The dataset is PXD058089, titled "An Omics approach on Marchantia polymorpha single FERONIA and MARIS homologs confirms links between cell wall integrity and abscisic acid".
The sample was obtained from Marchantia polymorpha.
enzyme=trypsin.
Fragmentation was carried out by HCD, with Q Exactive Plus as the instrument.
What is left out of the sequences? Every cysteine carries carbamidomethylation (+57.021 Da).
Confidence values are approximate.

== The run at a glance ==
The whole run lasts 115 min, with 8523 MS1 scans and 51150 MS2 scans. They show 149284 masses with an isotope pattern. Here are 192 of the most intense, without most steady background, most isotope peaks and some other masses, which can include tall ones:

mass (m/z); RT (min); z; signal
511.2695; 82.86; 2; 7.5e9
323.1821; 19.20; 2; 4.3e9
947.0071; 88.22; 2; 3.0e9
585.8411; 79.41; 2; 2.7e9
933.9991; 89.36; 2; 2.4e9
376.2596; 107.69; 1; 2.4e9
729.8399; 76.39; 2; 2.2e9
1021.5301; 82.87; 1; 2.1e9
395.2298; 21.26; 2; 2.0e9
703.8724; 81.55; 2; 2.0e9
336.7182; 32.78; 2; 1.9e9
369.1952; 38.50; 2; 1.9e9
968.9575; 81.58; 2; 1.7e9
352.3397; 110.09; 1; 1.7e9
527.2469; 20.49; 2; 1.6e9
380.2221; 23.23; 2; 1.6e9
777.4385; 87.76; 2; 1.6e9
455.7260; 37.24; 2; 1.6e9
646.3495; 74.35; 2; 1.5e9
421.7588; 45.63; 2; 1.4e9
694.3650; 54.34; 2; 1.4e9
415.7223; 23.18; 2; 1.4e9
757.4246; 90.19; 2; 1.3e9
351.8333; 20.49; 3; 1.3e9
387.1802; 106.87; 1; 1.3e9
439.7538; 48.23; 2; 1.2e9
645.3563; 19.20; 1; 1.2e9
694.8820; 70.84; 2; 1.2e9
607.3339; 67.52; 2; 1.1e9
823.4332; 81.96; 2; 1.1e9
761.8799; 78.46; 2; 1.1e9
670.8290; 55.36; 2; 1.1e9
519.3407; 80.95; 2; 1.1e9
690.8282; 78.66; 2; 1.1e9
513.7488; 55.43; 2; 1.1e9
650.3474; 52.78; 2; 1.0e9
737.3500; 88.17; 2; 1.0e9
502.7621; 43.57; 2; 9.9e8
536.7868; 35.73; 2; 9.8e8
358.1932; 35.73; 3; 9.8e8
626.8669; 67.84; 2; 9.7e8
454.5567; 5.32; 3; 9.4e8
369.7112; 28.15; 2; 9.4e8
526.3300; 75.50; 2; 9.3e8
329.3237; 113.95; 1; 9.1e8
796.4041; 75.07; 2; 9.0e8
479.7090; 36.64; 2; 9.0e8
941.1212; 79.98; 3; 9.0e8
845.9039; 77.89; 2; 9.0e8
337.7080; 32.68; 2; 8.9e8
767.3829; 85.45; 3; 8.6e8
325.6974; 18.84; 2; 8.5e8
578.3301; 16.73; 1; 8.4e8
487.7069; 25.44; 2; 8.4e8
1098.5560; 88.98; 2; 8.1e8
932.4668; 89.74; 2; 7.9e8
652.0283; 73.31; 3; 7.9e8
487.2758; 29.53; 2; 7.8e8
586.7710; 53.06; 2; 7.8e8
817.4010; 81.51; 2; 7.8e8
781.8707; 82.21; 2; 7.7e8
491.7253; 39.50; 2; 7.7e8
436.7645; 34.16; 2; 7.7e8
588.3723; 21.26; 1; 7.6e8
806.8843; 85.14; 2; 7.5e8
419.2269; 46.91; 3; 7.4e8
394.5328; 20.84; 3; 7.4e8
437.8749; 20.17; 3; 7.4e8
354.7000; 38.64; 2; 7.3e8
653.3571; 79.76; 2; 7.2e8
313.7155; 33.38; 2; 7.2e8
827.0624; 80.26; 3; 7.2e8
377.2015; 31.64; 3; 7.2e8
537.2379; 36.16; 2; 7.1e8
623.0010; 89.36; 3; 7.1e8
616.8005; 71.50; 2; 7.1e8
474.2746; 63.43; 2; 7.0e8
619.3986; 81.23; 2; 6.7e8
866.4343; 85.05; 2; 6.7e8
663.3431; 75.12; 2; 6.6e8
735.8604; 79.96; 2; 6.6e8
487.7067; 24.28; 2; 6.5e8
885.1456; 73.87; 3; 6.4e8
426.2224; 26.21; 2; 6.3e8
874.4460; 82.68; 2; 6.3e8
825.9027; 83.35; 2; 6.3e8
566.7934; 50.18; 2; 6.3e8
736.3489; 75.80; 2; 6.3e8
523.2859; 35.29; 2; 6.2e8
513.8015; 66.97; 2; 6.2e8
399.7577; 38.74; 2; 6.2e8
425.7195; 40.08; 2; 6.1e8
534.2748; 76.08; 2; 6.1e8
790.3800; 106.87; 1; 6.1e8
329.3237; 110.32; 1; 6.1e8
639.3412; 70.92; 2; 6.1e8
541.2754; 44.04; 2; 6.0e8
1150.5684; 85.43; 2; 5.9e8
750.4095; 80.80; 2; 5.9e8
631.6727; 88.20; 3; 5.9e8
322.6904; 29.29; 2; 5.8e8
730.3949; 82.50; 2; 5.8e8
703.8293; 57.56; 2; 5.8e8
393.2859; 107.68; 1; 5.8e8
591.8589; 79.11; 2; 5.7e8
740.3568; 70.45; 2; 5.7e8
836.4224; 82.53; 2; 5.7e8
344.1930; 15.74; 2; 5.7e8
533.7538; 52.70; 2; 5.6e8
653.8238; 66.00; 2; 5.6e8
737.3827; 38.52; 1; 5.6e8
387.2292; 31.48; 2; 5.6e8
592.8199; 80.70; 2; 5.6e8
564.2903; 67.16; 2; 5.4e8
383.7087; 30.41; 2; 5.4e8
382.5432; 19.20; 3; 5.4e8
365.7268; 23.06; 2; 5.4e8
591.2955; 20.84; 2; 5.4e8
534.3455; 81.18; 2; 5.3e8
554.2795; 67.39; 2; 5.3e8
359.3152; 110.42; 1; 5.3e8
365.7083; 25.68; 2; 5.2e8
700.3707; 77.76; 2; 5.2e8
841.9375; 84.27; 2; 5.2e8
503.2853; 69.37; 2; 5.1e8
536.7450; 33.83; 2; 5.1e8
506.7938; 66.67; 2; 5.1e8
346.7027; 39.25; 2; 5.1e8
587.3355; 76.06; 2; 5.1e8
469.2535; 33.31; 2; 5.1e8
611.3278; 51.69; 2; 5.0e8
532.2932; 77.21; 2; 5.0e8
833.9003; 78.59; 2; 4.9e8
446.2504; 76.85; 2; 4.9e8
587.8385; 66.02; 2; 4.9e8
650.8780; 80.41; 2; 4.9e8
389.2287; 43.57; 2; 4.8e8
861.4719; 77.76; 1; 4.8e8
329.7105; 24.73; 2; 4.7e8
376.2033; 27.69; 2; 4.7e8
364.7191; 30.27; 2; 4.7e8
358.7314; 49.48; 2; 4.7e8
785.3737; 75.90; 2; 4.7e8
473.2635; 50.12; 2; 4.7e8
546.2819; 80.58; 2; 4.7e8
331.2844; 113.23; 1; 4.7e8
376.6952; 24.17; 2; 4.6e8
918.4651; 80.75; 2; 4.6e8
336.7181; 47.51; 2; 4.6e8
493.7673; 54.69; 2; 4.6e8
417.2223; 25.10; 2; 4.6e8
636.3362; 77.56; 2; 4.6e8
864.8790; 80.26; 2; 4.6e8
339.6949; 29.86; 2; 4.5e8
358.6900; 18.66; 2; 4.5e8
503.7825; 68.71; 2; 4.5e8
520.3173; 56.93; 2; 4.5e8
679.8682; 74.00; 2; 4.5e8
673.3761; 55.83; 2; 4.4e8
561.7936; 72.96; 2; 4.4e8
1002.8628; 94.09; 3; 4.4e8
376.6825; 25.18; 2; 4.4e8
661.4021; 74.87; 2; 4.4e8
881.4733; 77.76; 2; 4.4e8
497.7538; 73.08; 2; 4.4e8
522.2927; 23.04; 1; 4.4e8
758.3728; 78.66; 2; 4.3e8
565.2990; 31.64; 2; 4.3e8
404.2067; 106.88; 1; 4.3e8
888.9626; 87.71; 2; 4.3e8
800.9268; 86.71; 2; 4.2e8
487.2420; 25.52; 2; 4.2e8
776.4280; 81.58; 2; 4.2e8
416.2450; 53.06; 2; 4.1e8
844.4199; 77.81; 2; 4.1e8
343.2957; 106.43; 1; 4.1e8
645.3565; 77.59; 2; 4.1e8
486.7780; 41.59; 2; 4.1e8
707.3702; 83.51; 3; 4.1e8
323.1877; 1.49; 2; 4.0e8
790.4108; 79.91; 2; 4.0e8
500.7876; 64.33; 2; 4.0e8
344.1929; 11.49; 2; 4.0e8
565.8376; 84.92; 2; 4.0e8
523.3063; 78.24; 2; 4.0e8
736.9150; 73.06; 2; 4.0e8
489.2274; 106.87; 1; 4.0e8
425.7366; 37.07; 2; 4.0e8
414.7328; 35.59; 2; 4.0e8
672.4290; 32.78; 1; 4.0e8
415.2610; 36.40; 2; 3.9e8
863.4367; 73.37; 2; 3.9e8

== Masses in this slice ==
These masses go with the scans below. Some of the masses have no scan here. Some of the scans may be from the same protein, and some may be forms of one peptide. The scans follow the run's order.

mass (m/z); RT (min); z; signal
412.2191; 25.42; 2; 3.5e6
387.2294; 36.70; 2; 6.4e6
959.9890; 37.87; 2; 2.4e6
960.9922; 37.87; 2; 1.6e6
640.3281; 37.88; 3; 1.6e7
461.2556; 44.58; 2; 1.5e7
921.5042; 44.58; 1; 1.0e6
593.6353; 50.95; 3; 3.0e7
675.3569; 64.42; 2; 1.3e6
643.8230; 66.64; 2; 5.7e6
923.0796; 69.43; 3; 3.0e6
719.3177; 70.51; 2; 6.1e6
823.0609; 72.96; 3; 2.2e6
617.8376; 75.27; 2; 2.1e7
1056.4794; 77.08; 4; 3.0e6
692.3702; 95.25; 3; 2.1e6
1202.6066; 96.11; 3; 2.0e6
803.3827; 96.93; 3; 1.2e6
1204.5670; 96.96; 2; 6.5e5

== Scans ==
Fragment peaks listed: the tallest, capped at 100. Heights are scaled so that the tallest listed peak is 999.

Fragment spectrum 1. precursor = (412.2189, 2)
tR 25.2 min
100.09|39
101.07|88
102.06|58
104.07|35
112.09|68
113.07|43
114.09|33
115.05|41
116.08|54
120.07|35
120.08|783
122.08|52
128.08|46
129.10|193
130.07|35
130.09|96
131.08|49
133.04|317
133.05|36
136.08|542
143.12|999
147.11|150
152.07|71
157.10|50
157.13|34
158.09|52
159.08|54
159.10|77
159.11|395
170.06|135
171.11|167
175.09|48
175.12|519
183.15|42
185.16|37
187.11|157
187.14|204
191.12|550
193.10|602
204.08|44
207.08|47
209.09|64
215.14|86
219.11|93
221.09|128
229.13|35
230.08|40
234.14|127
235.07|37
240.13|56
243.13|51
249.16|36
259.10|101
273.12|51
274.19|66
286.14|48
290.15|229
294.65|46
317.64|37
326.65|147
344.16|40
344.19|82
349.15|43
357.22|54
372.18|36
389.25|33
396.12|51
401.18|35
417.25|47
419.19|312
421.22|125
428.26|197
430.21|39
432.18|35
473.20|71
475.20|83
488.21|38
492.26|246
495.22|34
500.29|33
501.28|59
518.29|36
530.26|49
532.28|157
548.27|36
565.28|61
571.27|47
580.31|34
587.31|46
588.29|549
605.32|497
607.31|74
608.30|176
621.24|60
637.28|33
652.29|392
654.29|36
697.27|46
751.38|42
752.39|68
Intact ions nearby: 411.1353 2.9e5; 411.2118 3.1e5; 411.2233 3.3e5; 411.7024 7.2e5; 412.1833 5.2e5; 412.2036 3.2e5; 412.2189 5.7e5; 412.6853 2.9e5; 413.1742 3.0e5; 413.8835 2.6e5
Annotation: 147.11 (y(1)), 234.14 (y(2)), 605.32 (y(6)), 752.39 (y(7)), 219.11 (b(2)), 129.10 (y(1)-H2O), 130.09 (y(1)-NH3), 587.31 (y(6)-H2O), 294.65 (y(6)-NH3^2), 191.12 (a(2)), 259.10 (internal GSN), 372.18 (internal GSNI), 120.08 (Imm-F)
Peptide call: AFGSNISK
P(correct): 0.90

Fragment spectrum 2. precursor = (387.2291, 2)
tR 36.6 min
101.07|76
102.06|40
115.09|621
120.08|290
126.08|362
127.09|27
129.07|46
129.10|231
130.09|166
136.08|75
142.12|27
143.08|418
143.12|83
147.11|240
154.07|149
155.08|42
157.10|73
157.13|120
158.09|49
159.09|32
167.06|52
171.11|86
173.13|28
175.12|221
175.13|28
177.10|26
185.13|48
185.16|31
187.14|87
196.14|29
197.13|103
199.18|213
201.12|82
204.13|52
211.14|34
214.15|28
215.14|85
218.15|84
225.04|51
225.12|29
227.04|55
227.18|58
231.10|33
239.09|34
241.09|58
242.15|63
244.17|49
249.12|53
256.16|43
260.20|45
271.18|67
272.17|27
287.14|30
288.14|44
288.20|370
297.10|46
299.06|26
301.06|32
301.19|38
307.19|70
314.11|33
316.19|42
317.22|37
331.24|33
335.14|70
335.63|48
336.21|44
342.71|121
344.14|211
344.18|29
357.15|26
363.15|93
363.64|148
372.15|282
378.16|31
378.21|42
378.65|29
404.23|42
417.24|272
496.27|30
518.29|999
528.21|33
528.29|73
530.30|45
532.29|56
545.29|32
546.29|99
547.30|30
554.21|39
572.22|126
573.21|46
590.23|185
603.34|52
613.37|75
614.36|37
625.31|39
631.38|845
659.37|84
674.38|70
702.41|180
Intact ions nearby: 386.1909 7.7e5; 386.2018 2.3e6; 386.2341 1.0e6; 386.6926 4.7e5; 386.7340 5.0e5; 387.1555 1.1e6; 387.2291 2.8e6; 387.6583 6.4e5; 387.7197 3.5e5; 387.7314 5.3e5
Annotation: 175.12 (y(1)), 288.20 (y(2)), 417.24 (y(3)), 518.29 (y(4)), 631.38 (y(5)), 316.19 (y(5)^2), 702.41 (y(6)), 143.08 (b(2)), 256.16 (b(3)), 158.09 (y(1)-NH3), 271.18 (y(2)-NH3), 613.37 (y(5)-H2O), 307.19 (y(5)-H2O^2), 342.71 (y(6)-H2O^2), 115.09 (a(2)), 157.13 (internal AL-CO), 185.13 (internal AL), 187.14 (internal LT-CO), 197.13 (internal LT-H2O), 215.14 (internal LT), 231.10 (internal TE), 344.18 (internal LTE), 102.06 (Imm-E)
Peptide call: AALTELR
P(correct): 0.99

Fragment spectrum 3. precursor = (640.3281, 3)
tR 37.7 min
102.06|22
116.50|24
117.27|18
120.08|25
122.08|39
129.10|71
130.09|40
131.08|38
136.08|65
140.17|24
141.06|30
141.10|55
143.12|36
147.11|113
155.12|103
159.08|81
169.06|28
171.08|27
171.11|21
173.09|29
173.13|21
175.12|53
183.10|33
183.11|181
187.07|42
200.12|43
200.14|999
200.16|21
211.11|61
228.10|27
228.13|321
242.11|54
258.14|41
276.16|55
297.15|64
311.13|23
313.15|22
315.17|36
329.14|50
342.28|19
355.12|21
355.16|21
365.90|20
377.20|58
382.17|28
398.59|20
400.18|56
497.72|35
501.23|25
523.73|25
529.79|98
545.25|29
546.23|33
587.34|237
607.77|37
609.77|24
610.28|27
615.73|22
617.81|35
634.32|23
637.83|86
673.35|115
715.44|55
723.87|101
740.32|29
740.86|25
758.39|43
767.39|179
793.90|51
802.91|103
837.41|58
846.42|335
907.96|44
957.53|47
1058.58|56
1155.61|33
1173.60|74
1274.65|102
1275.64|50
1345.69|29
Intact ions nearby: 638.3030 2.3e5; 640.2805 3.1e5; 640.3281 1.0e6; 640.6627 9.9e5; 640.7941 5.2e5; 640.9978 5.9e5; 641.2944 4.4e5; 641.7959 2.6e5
Annotation: 147.11 (y(1)), 276.16 (y(2)), 377.20 (y(3)), 587.34 (y(5)), 715.44 (y(6)), 957.53 (y(8)), 1058.58 (y(9)), 529.79 (y(9)^2), 1173.60 (y(10)), 1274.65 (y(11)), 637.83 (y(11)^2), 1345.69 (y(12)), 673.35 (y(12)^2), 723.87 (y(13)^2), 767.39 (y(14)^2), 802.91 (y(15)^2), 846.42 (y(16)^2), 228.13 (b(2)), 315.17 (b(3)), 129.10 (y(1)-H2O), 130.09 (y(1)-NH3), 258.14 (y(2)-H2O), 758.39 (y(14)-H2O^2), 793.90 (y(15)-H2O^2), 837.41 (y(16)-H2O^2), 211.11 (b(2)-NH3), 297.15 (b(3)-H2O), 200.14 (a(2)), 634.32 (precursor-H2O^3), 131.08 (internal SA-CO), 141.06 (internal SA-H2O), 159.08 (internal SA), 173.09 (internal TA), 102.06 (Imm-E)
Peptide call: NLSASTATDTNQKPLTEK
P(correct): 0.99

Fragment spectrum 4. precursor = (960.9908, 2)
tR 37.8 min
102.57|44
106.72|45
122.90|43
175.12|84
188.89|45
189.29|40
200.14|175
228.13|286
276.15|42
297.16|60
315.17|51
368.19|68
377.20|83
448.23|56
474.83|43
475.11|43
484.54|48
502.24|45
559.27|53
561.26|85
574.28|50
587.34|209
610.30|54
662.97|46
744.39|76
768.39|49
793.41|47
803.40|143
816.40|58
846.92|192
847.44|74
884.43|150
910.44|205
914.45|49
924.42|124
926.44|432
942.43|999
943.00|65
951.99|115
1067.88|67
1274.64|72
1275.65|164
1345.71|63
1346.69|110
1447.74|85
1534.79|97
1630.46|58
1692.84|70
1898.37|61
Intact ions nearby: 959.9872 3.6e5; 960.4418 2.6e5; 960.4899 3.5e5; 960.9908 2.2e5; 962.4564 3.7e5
Annotation: 276.15 (y(2)), 377.20 (y(3)), 587.34 (y(5)), 1275.65 (y(11)), 1346.69 (y(12)), 1447.74 (y(13)), 1534.79 (y(14)), 803.40 (y(15)^2), 1692.84 (y(16)), 846.92 (y(16)^2), 228.13 (b(2)), 315.17 (b(3)), 574.28 (b(6)), 297.16 (b(3)-H2O), 368.19 (b(4)-H2O), 200.14 (a(2)), 951.99 (precursor-NH3^2)
Peptide call: NLSASTATDTN(deam)QKPLTEK with an M+1 precursor
P(correct): 0.60
Next best: NLSASTATDTNQ(deam)KPLTEK with an M+1 precursor [0.25]

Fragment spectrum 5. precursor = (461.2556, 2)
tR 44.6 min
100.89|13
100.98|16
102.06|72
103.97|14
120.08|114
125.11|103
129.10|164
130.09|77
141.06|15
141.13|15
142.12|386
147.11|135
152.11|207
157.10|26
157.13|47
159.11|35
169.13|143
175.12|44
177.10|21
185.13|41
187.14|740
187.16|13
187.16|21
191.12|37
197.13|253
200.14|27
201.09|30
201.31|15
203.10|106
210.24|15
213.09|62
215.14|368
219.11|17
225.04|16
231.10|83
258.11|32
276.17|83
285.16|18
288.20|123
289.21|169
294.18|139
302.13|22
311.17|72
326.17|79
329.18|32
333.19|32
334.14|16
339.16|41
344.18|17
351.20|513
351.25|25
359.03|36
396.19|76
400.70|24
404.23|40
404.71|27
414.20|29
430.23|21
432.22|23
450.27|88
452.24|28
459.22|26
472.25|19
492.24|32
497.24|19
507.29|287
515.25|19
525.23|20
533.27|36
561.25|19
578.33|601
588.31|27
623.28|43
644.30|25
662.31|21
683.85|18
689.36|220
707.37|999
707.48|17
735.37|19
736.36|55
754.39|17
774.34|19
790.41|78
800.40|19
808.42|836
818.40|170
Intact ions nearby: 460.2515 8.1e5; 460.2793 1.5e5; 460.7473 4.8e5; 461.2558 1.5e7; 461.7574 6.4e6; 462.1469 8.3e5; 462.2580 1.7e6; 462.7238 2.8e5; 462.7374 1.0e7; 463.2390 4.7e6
Annotation: 147.11 (y(1)), 294.18 (y(2)), 351.20 (y(3)), 450.27 (y(4)), 507.29 (y(5)), 578.33 (y(6)), 707.37 (y(7)), 808.42 (y(8)), 404.71 (y(8)^2), 215.14 (b(2)), 344.18 (b(3)), 129.10 (y(1)-H2O), 130.09 (y(1)-NH3), 333.19 (y(3)-H2O), 689.36 (y(7)-H2O), 790.41 (y(8)-H2O), 197.13 (b(2)-H2O), 326.17 (b(3)-H2O), 187.14 (a(2)), 452.24 (precursor-H2O^2), 157.10 (internal GV), 201.09 (internal EA), 203.10 (internal TE-CO), 213.09 (internal TE-H2O), 231.10 (internal TE), 258.11 (internal EAG), 285.16 (internal AGVG), 302.13 (internal TEA), 102.06 (Imm-E), 120.08 (Imm-F)
Peptide call: LTEAGVGFK
P(correct): 0.99

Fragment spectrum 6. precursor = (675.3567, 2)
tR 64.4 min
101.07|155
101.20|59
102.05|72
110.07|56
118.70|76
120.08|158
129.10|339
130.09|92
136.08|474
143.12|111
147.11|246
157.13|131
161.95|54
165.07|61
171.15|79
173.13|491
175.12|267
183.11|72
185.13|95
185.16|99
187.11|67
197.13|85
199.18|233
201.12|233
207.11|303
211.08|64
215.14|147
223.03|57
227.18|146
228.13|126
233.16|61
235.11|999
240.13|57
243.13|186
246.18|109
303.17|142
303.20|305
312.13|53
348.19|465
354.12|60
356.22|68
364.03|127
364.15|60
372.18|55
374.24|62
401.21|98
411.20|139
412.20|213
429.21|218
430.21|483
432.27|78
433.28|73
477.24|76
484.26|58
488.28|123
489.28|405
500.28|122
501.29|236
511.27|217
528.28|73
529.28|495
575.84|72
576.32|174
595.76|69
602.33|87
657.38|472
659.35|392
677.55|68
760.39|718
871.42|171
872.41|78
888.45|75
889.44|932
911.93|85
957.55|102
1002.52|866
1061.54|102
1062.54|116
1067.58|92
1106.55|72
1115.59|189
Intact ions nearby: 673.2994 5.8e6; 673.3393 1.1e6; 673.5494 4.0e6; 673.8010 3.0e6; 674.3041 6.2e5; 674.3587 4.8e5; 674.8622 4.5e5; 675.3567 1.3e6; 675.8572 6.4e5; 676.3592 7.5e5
Annotation: 175.12 (y(1)), 602.33 (y(5)), 659.35 (y(6)), 760.39 (y(7)), 889.44 (y(8)), 1002.52 (y(9)), 235.11 (b(2)), 348.19 (b(3)), 528.28 (y(4)-NH3), 372.18 (y(7)-NH3^2), 871.42 (y(8)-H2O), 872.41 (y(8)-NH3), 207.11 (a(2)), 101.07 (Imm-Q), 102.05 (Imm-E), 136.08 (Imm-Y)
Peptide call: YAIIETGGQQ(deam)LR
P(correct): 0.60
Next best: YAIIETGGQ(deam)QLR [0.35]
Localization is not certain.

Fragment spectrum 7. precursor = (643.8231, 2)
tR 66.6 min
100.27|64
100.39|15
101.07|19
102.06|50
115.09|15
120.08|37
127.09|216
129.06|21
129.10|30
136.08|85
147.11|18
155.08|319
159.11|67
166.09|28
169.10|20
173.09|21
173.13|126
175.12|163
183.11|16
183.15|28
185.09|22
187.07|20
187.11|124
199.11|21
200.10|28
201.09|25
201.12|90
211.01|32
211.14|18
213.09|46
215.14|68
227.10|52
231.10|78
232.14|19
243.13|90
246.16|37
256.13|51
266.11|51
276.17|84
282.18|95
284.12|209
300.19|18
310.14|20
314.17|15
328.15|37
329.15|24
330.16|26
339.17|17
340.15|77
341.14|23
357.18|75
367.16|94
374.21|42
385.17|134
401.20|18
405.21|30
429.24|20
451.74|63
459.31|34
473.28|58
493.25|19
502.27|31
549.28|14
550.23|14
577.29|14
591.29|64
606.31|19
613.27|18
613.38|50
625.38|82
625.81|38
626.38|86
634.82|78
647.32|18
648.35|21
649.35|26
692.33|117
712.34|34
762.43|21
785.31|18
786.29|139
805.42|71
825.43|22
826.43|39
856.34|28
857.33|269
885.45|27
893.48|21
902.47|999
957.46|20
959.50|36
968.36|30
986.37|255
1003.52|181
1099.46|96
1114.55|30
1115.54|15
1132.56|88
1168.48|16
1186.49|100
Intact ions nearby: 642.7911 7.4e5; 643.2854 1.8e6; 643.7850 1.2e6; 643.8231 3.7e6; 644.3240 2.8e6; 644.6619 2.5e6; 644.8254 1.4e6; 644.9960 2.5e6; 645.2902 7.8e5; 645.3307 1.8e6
Annotation: 175.12 (y(1)), 276.17 (y(2)), 405.21 (y(3)), 591.29 (y(4)), 692.33 (y(5)), 805.42 (y(6)), 902.47 (y(7)), 451.74 (y(7)^2), 1003.52 (y(8)), 502.27 (y(8)^2), 1132.56 (y(9)), 155.08 (b(2)), 284.12 (b(3)), 385.17 (b(4)), 885.45 (y(7)-NH3), 493.25 (y(8)-H2O^2), 1114.55 (y(9)-H2O), 1115.54 (y(9)-NH3), 606.31 (y(10)-H2O^2), 266.11 (b(3)-H2O), 367.16 (b(4)-H2O), 577.29 (b(6)-H2O), 127.09 (a(2)), 256.13 (a(3)), 357.18 (a(4)), 634.82 (precursor-H2O^2), 183.15 (internal PL-CO), 199.11 (internal TP), 211.14 (internal PL), 213.09 (internal ET-H2O), 215.14 (internal LT), 227.10 (internal PE), 231.10 (internal ET), 310.14 (internal PET-H2O), 328.15 (internal PET), 102.06 (Imm-E)
Peptide call: GPETPLTWETR
P(correct): 0.99

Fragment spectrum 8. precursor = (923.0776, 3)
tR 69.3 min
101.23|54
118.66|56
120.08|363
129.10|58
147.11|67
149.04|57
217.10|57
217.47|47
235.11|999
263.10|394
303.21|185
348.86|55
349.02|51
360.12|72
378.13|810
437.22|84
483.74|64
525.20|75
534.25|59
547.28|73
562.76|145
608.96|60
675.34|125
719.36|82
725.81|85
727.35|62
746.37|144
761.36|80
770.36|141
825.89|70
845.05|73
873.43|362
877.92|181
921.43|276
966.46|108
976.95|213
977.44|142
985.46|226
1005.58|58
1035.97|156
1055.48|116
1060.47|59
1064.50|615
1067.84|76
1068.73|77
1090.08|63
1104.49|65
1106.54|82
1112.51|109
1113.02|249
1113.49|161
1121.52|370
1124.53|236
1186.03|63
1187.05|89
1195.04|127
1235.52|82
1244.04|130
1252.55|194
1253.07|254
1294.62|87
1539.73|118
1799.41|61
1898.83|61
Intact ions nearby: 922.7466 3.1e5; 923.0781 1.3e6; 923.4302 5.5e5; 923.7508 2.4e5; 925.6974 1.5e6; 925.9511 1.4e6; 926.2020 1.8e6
Annotation: 147.11 (y(1)), 303.21 (y(2)), 547.28 (y(4)), 675.34 (y(5)), 746.37 (y(6)), 966.46 (y(8)), 483.74 (y(8)^2), 534.25 (y(9)^2), 1124.53 (y(10)), 562.76 (y(10)^2), 1294.62 (y(12)), 1539.73 (y(15)), 770.36 (y(15)^2), 877.92 (y(17)^2), 921.43 (y(18)^2), 985.46 (y(19)^2), 1035.97 (y(20)^2), 1064.50 (y(21)^2), 1121.52 (y(22)^2), 1195.04 (y(23)^2), 1252.55 (y(24)^2), 263.10 (b(2)), 378.13 (b(3)), 525.20 (b(4)), 129.10 (y(1)-H2O), 1106.54 (y(10)-H2O), 761.36 (y(15)-H2O^2), 825.89 (y(16)-NH3^2), 976.95 (y(19)-NH3^2), 1055.48 (y(21)-H2O^2), 1112.51 (y(22)-H2O^2), 1113.02 (y(22)-NH3^2), 1186.03 (y(23)-H2O^2), 1244.04 (y(24)-NH3^2), 360.12 (b(3)-H2O), 235.11 (a(2)), 120.08 (Imm-F)
Peptide call: DFDFNGTQSSQSGTGLGTGYAQEDRK with an M+1 precursor
P(correct): 0.99

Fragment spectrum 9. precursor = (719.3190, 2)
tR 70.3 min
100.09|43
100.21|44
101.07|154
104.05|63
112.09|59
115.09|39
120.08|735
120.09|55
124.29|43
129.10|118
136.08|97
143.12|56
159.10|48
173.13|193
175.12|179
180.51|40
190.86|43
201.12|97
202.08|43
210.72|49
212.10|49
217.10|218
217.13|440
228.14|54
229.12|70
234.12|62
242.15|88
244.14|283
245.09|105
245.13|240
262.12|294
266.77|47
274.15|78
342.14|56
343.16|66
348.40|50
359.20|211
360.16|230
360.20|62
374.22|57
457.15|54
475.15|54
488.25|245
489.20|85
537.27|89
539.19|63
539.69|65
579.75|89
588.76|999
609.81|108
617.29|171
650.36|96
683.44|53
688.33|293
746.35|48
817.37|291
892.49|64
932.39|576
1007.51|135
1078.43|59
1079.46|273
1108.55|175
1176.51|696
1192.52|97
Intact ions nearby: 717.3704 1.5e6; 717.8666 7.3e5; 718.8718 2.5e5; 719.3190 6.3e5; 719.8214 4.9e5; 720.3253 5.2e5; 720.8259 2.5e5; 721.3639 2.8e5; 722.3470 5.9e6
Annotation: 175.12 (y(1)), 359.20 (y(3)), 488.25 (y(4)), 617.29 (y(5)), 688.33 (y(6)), 817.37 (y(7)), 932.39 (y(8)), 1079.46 (y(9)), 1176.51 (y(10)), 588.76 (y(10)^2), 262.12 (b(2)), 244.14 (y(2)-H2O), 245.13 (y(2)-NH3), 245.09 (b(2)-NH3), 342.14 (b(3)-NH3), 234.12 (a(2)), 212.10 (internal NP), 360.16 (internal PFD), 489.20 (internal PFDE), 112.09 (Imm-R-NH3), 120.08 (Imm-F)
Peptide call: FNPFDEAEEPSR
P(correct): 0.99

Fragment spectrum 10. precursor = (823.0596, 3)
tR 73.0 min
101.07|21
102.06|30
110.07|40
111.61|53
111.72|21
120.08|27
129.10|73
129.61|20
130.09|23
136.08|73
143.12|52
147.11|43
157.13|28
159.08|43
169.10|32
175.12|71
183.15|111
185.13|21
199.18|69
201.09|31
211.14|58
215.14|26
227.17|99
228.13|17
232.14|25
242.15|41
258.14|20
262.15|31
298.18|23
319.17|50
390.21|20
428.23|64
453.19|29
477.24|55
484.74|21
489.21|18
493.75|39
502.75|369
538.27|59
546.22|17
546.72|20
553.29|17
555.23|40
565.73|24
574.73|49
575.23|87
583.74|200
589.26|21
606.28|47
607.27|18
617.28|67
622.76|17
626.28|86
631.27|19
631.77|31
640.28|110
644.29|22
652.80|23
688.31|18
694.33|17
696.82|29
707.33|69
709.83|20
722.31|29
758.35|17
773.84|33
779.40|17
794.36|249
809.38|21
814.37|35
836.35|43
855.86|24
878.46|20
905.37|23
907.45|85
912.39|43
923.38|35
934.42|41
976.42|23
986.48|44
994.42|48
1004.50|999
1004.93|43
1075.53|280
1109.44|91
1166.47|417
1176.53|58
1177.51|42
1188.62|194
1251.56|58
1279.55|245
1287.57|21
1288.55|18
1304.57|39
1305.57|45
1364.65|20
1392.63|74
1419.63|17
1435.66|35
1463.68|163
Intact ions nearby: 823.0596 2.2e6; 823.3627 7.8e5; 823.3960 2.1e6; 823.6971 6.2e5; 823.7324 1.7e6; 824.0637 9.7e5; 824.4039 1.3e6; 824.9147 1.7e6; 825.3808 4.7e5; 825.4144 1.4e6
Annotation: 175.12 (y(1)), 262.15 (y(2)), 390.21 (y(3)), 477.24 (y(4)), 606.28 (y(5)), 707.33 (y(6)), 794.36 (y(7)), 907.45 (y(8)), 1004.50 (y(9)), 502.75 (y(9)^2), 1075.53 (y(10)), 538.27 (y(10)^2), 1188.62 (y(11)), 159.08 (b(2)), 722.31 (b(6)), 836.35 (b(7)), 923.38 (b(8)), 994.42 (b(9)), 1109.44 (b(10)), 555.23 (b(10)^2), 1166.47 (b(11)), 583.74 (b(11)^2), 1279.55 (b(12)), 640.28 (b(12)^2), 1392.63 (b(13)), 696.82 (b(13)^2), 1463.68 (b(14)), 589.26 (y(5)-NH3), 986.48 (y(9)-H2O), 493.75 (y(9)-H2O^2), 905.37 (b(8)-H2O), 453.19 (b(8)-H2O^2), 976.42 (b(9)-H2O), 489.21 (b(9)-NH3^2), 546.22 (b(10)-H2O^2), 546.72 (b(10)-NH3^2), 574.73 (b(11)-H2O^2), 575.23 (b(11)-NH3^2), 631.27 (b(12)-H2O^2), 631.77 (b(12)-NH3^2), 688.31 (b(13)-NH3^2), 1251.56 (a(12)), 1364.65 (a(13)), 157.13 (internal LA-CO), 169.10 (internal AP), 183.15 (internal PL-CO), 185.13 (internal LA), 199.18 (internal IL-CO), 211.14 (internal PL), 227.17 (internal IL), 298.18 (internal PLS), 101.07 (Imm-Q), 102.06 (Imm-E), 136.08 (Imm-Y)
Peptide call: SAYRDENSADGILAPLSTESQSR
P(correct): 0.99

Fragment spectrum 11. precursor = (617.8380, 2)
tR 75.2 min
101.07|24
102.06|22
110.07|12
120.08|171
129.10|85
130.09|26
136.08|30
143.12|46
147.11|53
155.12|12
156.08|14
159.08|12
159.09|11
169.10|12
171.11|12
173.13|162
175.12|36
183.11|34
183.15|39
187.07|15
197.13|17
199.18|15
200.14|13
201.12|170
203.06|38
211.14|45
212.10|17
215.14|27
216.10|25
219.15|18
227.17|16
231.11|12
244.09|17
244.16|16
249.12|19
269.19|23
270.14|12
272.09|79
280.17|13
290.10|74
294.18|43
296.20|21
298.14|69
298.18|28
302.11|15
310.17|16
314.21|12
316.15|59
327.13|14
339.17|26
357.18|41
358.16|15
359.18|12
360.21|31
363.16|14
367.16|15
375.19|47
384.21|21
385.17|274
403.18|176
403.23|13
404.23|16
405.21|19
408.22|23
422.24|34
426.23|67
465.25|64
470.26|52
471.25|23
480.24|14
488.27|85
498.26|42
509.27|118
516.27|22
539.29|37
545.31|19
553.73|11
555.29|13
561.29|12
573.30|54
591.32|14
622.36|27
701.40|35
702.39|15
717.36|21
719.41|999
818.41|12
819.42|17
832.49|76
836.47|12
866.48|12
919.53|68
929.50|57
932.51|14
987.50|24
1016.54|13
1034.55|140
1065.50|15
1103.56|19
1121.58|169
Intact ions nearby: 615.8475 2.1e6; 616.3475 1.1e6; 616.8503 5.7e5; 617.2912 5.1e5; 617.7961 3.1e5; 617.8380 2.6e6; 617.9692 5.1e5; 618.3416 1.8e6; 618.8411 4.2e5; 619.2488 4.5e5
Annotation: 147.11 (y(1)), 294.18 (y(2)), 422.24 (y(3)), 509.27 (y(4)), 622.36 (y(5)), 719.41 (y(6)), 360.21 (y(6)^2), 832.49 (y(7)), 919.53 (y(8)), 1034.55 (y(9)), 1121.58 (y(10)), 561.29 (y(10)^2), 201.12 (b(2)), 316.15 (b(3)), 403.18 (b(4)), 516.27 (b(5)), 129.10 (y(1)-H2O), 130.09 (y(1)-NH3), 404.23 (y(3)-H2O), 405.21 (y(3)-NH3), 701.40 (y(6)-H2O), 1016.54 (y(9)-H2O), 1103.56 (y(10)-H2O), 183.11 (b(2)-H2O), 298.14 (b(3)-H2O), 385.17 (b(4)-H2O), 498.26 (b(5)-H2O), 173.13 (a(2)), 375.19 (a(4)), 488.27 (a(5)), 183.15 (internal IP-CO), 203.06 (internal SD), 211.14 (internal IP), 216.10 (internal SQ), 272.09 (internal SDS-H2O), 280.17 (internal SIP-H2O), 290.10 (internal SDS), 298.18 (internal SIP), 363.16 (internal SQF), 426.23 (internal PLSQ), 573.30 (internal PLSQF), 101.07 (Imm-Q), 120.08 (Imm-F)
Peptide call: ISDSIPLSQFK
P(correct): 0.99

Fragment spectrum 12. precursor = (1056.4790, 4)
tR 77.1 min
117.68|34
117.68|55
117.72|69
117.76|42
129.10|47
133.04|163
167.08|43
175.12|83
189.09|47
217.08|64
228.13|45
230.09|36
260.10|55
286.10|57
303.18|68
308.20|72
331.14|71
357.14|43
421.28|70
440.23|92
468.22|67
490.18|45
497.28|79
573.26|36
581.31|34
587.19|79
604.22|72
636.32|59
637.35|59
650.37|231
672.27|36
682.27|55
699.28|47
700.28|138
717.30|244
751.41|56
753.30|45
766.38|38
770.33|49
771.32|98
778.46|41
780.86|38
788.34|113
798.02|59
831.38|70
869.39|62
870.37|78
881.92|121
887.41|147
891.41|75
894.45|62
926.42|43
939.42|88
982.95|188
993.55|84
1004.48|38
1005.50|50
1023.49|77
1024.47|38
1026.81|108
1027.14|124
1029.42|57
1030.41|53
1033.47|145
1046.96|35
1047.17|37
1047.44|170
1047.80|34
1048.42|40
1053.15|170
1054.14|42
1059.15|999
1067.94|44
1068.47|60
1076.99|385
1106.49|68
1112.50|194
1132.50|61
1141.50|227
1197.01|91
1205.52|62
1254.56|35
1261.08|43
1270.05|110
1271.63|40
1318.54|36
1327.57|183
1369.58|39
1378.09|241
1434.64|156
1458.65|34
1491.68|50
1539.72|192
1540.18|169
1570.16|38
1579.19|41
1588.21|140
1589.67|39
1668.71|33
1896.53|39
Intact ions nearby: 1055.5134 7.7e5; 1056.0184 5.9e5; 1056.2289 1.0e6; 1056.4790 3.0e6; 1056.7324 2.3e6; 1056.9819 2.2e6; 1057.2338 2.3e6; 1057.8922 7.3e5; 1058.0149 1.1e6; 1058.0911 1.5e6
Annotation: 175.12 (y(1)), 303.18 (y(2)), 440.23 (y(3)), 650.37 (y(5)), 778.46 (y(6)), 993.55 (y(8)), 497.28 (y(8)^2), 1271.63 (y(10)), 636.32 (y(10)^2), 780.86 (y(13)^2), 831.38 (y(14)^2), 881.92 (y(15)^2), 939.42 (y(16)^2), 982.95 (y(17)^2), 1033.47 (y(18)^2), 1076.99 (y(19)^2), 1141.50 (y(20)^2), 1205.52 (y(21)^2), 1270.05 (y(22)^2), 1327.57 (y(23)^2), 1378.09 (y(24)^2), 1434.64 (y(25)^2), 1539.72 (y(27)^2), 1026.81 (y(27)^3), 1588.21 (y(28)^2), 1059.15 (y(28)^3), 1112.50 (y(29)^3), 217.08 (b(2)), 490.18 (b(5)), 604.22 (b(6)), 717.30 (b(7)), 788.34 (b(8)), 887.41 (b(9)), 1047.44 (b(10)), 1024.47 (y(18)-H2O^2), 1068.47 (y(19)-NH3^2), 1132.50 (y(20)-H2O^2), 1197.01 (y(21)-NH3^2), 1318.54 (y(23)-H2O^2), 1369.58 (y(24)-NH3^2), 286.10 (b(3)-H2O), 357.14 (b(4)-H2O), 587.19 (b(6)-NH3), 699.28 (b(7)-H2O), 700.28 (b(7)-NH3), 770.33 (b(8)-H2O), 771.32 (b(8)-NH3), 869.39 (b(9)-H2O), 870.37 (b(9)-NH3), 1029.42 (b(10)-H2O), 1030.41 (b(10)-NH3), 189.09 (a(2)), 228.13 (internal NI), 260.10 (internal VC), 308.20 (internal PPL), 331.14 (internal AVC), 421.28 (internal PPLL), 468.22 (internal CPPL), 637.35 (internal PPLLTD), 133.04 (Imm-C(cam))
Peptide call: DTSADNIAVCPPLLTDEQESTSDTTSSDYDSQKPIHQR with an M+1 precursor
P(correct): 0.99

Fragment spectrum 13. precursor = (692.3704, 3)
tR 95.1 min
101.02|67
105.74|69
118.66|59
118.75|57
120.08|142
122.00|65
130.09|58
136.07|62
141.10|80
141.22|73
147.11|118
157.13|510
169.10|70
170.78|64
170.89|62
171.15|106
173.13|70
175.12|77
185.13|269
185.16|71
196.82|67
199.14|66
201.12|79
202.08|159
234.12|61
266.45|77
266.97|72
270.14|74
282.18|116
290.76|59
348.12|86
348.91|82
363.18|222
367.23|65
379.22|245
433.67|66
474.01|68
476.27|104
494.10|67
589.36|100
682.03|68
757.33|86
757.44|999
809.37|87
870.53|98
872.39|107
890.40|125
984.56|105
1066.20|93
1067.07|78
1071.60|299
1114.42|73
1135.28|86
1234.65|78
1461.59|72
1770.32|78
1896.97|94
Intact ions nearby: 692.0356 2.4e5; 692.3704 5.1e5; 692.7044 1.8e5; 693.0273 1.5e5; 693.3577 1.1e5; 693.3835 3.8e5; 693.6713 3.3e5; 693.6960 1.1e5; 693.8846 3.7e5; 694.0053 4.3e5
Annotation: 147.11 (y(1)), 363.18 (y(3)), 476.27 (y(4)), 589.36 (y(5)), 757.44 (y(7)), 379.22 (y(7)^2), 870.53 (y(8)), 984.56 (y(9)), 1071.60 (y(10)), 185.13 (b(2)), 890.40 (b(9)), 130.09 (y(1)-NH3), 872.39 (b(9)-H2O), 157.13 (a(2)), 141.10 (internal PA-CO), 169.10 (internal PA), 173.13 (internal LS-CO), 201.12 (internal LS), 202.08 (internal SN), 282.18 (internal LPA)
Peptide call: ALSDSVTESISNLPALLSEK with an M+1 precursor
P(correct): 0.99

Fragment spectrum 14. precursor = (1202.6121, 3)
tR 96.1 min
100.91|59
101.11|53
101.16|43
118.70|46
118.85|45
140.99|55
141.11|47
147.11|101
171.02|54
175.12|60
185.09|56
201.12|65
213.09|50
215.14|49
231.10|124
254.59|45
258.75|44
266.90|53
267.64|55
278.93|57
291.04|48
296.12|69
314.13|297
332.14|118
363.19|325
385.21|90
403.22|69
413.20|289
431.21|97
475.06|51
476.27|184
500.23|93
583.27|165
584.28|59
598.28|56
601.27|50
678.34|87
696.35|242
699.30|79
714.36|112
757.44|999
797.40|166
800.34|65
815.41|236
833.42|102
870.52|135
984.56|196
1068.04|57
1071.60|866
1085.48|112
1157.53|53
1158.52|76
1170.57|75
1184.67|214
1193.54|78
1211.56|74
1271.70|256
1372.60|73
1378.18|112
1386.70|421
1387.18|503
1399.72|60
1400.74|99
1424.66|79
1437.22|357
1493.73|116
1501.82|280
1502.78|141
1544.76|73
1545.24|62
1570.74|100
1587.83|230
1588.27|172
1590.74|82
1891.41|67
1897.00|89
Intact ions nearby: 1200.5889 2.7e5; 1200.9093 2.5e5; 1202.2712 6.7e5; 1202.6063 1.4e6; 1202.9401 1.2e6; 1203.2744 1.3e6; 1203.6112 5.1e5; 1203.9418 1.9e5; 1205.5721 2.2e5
Annotation: 147.11 (y(1)), 363.19 (y(3)), 476.27 (y(4)), 757.44 (y(7)), 870.52 (y(8)), 984.56 (y(9)), 1071.60 (y(10)), 1184.67 (y(11)), 1271.70 (y(12)), 1400.74 (y(13)), 1501.82 (y(14)), 1386.70 (y(26)^2), 1437.22 (y(27)^2), 1493.73 (y(28)^2), 1587.83 (y(30)^2), 231.10 (b(2)), 332.14 (b(3)), 431.21 (b(4)), 833.42 (b(8)), 1424.66 (b(27)^2), 1378.18 (y(26)-NH3^2), 213.09 (b(2)-H2O), 314.13 (b(3)-H2O), 413.20 (b(4)-H2O), 500.23 (b(5)-H2O), 601.27 (b(6)-H2O), 714.36 (b(7)-H2O), 815.41 (b(8)-H2O), 1158.52 (b(22)-H2O^2), 403.22 (a(4)), 201.12 (internal TV), 215.14 (internal TL), 699.30 (internal PNEDDK), 101.11 (Imm-K)
Peptide call: ETTVSTLTPNEDDKALSDSVTESISNLPALLSEK with an M+1 precursor
P(correct): 0.80
Next best: ETTVSTLTPN(deam)EDDKALSDSVTESISNLPALLSEK [0.10]
Either deamidation, or the instrument picked a heavier isotope.

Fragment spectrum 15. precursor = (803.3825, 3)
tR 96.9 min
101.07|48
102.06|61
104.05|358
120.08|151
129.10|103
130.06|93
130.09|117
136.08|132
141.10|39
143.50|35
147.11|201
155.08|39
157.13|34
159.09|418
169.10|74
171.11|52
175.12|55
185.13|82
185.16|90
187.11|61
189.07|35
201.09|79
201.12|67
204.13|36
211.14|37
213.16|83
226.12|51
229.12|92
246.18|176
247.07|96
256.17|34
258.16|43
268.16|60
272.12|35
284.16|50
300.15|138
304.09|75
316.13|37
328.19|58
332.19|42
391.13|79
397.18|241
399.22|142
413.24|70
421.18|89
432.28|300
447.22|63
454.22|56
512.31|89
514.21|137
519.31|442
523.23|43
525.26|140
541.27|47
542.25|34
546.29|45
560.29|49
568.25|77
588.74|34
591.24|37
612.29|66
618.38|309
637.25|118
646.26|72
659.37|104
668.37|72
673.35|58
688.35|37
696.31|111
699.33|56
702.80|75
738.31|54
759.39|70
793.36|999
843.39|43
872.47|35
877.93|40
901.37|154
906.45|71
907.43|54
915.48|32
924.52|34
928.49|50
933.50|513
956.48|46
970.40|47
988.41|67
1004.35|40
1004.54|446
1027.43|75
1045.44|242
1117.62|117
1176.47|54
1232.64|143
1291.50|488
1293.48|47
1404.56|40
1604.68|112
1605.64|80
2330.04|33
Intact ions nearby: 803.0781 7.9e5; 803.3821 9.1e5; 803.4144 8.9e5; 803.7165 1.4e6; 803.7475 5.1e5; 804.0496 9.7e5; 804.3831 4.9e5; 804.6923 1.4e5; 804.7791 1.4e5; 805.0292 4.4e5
Annotation: 147.11 (y(1)), 246.18 (y(2)), 432.28 (y(4)), 519.31 (y(5)), 618.38 (y(6)), 933.50 (y(8)), 1004.54 (y(9)), 1117.62 (y(10)), 1232.64 (y(11)), 169.10 (b(2)), 268.16 (b(3)), 525.26 (b(5)), 612.29 (b(6)), 699.33 (b(7)), 988.41 (b(10)), 1045.44 (b(11)), 1176.47 (b(12)), 1291.50 (b(13)), 1604.68 (b(16)), 129.10 (y(1)-H2O), 130.09 (y(1)-NH3), 970.40 (b(10)-H2O), 1027.43 (b(11)-H2O), 141.10 (a(2)), 157.13 (internal LA-CO), 185.13 (internal LA), 187.11 (internal VS), 189.07 (internal GM), 201.09 (internal AE), 201.12 (internal VE-CO), 229.12 (internal VE), 247.07 (internal MD), 300.15 (internal DLA), 304.09 (internal GMD), 316.13 (internal EW), 391.13 (internal DSGM), 101.07 (Imm-Q), 102.06 (Imm-E), 104.05 (Imm-M), 159.09 (Imm-W)
Peptide call: APVEQSSSDSGMDLAEWVSSVVK
P(correct): 0.90
Next best: PAVEQSSSDSGMDLAEWVSSVVK [0.05]
Two adjacent residues could be the other way round.

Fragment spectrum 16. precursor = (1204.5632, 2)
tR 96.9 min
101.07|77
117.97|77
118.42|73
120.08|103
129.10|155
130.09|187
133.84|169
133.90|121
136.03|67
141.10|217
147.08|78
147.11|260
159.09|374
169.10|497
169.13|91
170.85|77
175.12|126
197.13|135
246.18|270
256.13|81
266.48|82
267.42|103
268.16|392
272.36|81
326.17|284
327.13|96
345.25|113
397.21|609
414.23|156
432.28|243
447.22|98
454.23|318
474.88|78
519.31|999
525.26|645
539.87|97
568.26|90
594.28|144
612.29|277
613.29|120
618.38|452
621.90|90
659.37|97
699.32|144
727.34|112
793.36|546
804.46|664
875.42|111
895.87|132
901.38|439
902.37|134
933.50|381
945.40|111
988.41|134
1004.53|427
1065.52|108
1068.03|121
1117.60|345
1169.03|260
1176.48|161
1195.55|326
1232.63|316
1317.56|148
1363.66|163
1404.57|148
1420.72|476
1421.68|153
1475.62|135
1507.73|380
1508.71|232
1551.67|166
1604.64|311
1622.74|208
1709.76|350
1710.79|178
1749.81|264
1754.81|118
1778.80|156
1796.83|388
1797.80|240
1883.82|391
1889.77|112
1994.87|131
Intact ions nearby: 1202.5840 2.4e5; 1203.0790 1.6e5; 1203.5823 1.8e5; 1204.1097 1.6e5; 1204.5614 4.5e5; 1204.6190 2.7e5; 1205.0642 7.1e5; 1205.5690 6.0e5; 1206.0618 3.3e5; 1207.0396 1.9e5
The same neutral mass as scan 15, in a different charge state and at about the same time. The peaks in common include scan 15's y(2), y(4), y(5), y(6), y(8), y(9), y(10) and y(11).
Annotation: 147.11 (y(1)), 246.18 (y(2)), 345.25 (y(3)), 432.28 (y(4)), 519.31 (y(5)), 618.38 (y(6)), 804.46 (y(7)), 933.50 (y(8)), 1004.53 (y(9)), 1117.60 (y(10)), 1232.63 (y(11)), 1363.66 (y(12)), 1420.72 (y(13)), 1507.73 (y(14)), 1622.74 (y(15)), 1796.83 (y(17)), 1883.82 (y(18)), 1169.03 (y(22)^2), 169.10 (b(2)), 268.16 (b(3)), 397.21 (b(4)), 525.26 (b(5)), 612.29 (b(6)), 699.32 (b(7)), 901.38 (b(9)), 988.41 (b(10)), 1176.48 (b(12)), 1404.57 (b(14)), 1475.62 (b(15)), 1604.64 (b(16)), 129.10 (y(1)-H2O), 130.09 (y(1)-NH3), 1778.80 (y(17)-H2O), 1994.87 (y(19)-NH3), 594.28 (b(6)-H2O), 141.10 (a(2)), 1195.55 (precursor-H2O^2), 169.13 (internal PV-CO), 197.13 (internal PV), 326.17 (internal PVE), 454.23 (internal PVEQ), 101.07 (Imm-Q), 159.09 (Imm-W)
Peptide call: APVEQSSSDSGMDLAEWVSSVVK
P(correct): 0.99

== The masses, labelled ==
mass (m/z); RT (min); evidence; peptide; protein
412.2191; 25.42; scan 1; AFGSNISK; Uncharacterized protein (A0AAF6AKZ6)
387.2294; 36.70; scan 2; AALTELR; Protein kinase domain-containing protein (A0AAF6BXX8)
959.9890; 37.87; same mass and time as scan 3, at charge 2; NLSASTATDTNQKPLTEK; Uncharacterized protein (A0AAF6AKZ6)
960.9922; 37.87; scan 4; NLSASTATDTN(deam)QKPLTEK with an M+1 precursor (uncertain); Uncharacterized protein (A0AAF6AKZ6)
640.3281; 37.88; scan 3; NLSASTATDTNQKPLTEK; Uncharacterized protein (A0AAF6AKZ6)
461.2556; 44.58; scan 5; LTEAGVGFK; Uncharacterized protein (A0AAF6AKZ6)
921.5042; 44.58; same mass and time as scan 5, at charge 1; LTEAGVGFK; Uncharacterized protein (A0AAF6AKZ6)
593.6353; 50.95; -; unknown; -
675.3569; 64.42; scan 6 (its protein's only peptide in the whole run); YAIIETGGQQ(deam)LR (site uncertain); rpl21 (rests on one peptide)
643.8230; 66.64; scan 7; GPETPLTWETR; Protein kinase domain-containing protein (A0AAF6BXX8)
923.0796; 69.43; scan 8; DFDFNGTQSSQSGTGLGTGYAQEDRK with an M+1 precursor; Uncharacterized protein (A0AAF6AKZ6)
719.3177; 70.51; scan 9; FNPFDEAEEPSR; Uncharacterized protein (A0AAF6AKZ6)
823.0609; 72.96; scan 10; SAYRDENSADGILAPLSTESQSR; Uncharacterized protein (A0AAF6AKZ6)
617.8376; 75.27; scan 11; ISDSIPLSQFK; Uncharacterized protein (A0AAF6AKZ6)
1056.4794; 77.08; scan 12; DTSADNIAVCPPLLTDEQESTSDTTSSDYDSQKPIHQR with an M+1 precursor; Uncharacterized protein (A0AAF6AKZ6)
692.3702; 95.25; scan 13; ALSDSVTESISNLPALLSEK with an M+1 precursor; Uncharacterized protein (A0AAF6AKZ6)
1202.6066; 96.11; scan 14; ETTVSTLTPNEDDKALSDSVTESISNLPALLSEK with an M+1 precursor (uncertain); Uncharacterized protein (A0AAF6AKZ6)
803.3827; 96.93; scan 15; APVEQSSSDSGMDLAEWVSSVVK; Protein kinase domain-containing protein (A0AAF6BXX8)
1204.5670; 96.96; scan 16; APVEQSSSDSGMDLAEWVSSVVK; Protein kinase domain-containing protein (A0AAF6BXX8)

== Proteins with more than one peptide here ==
- Scans 1, 3, 4, 5, 8, 9, 10, 11, 12, 13 and 14: 10 peptides of Uncharacterized protein (Mp_1g03140, A0AAF6AKZ6). These scans cover residues 130-155, 179-189, 251-258, 278-300, 304-315, 339-376, 547-573 and 640-673 of its 789 residues.
- Scans 2, 7, 15 and 16: 3 peptides of Protein kinase domain-containing protein (Mp_7g09940, A0AAF6BXX8). These scans cover residues 248-254, 657-667 and 765-787 of its 862 residues.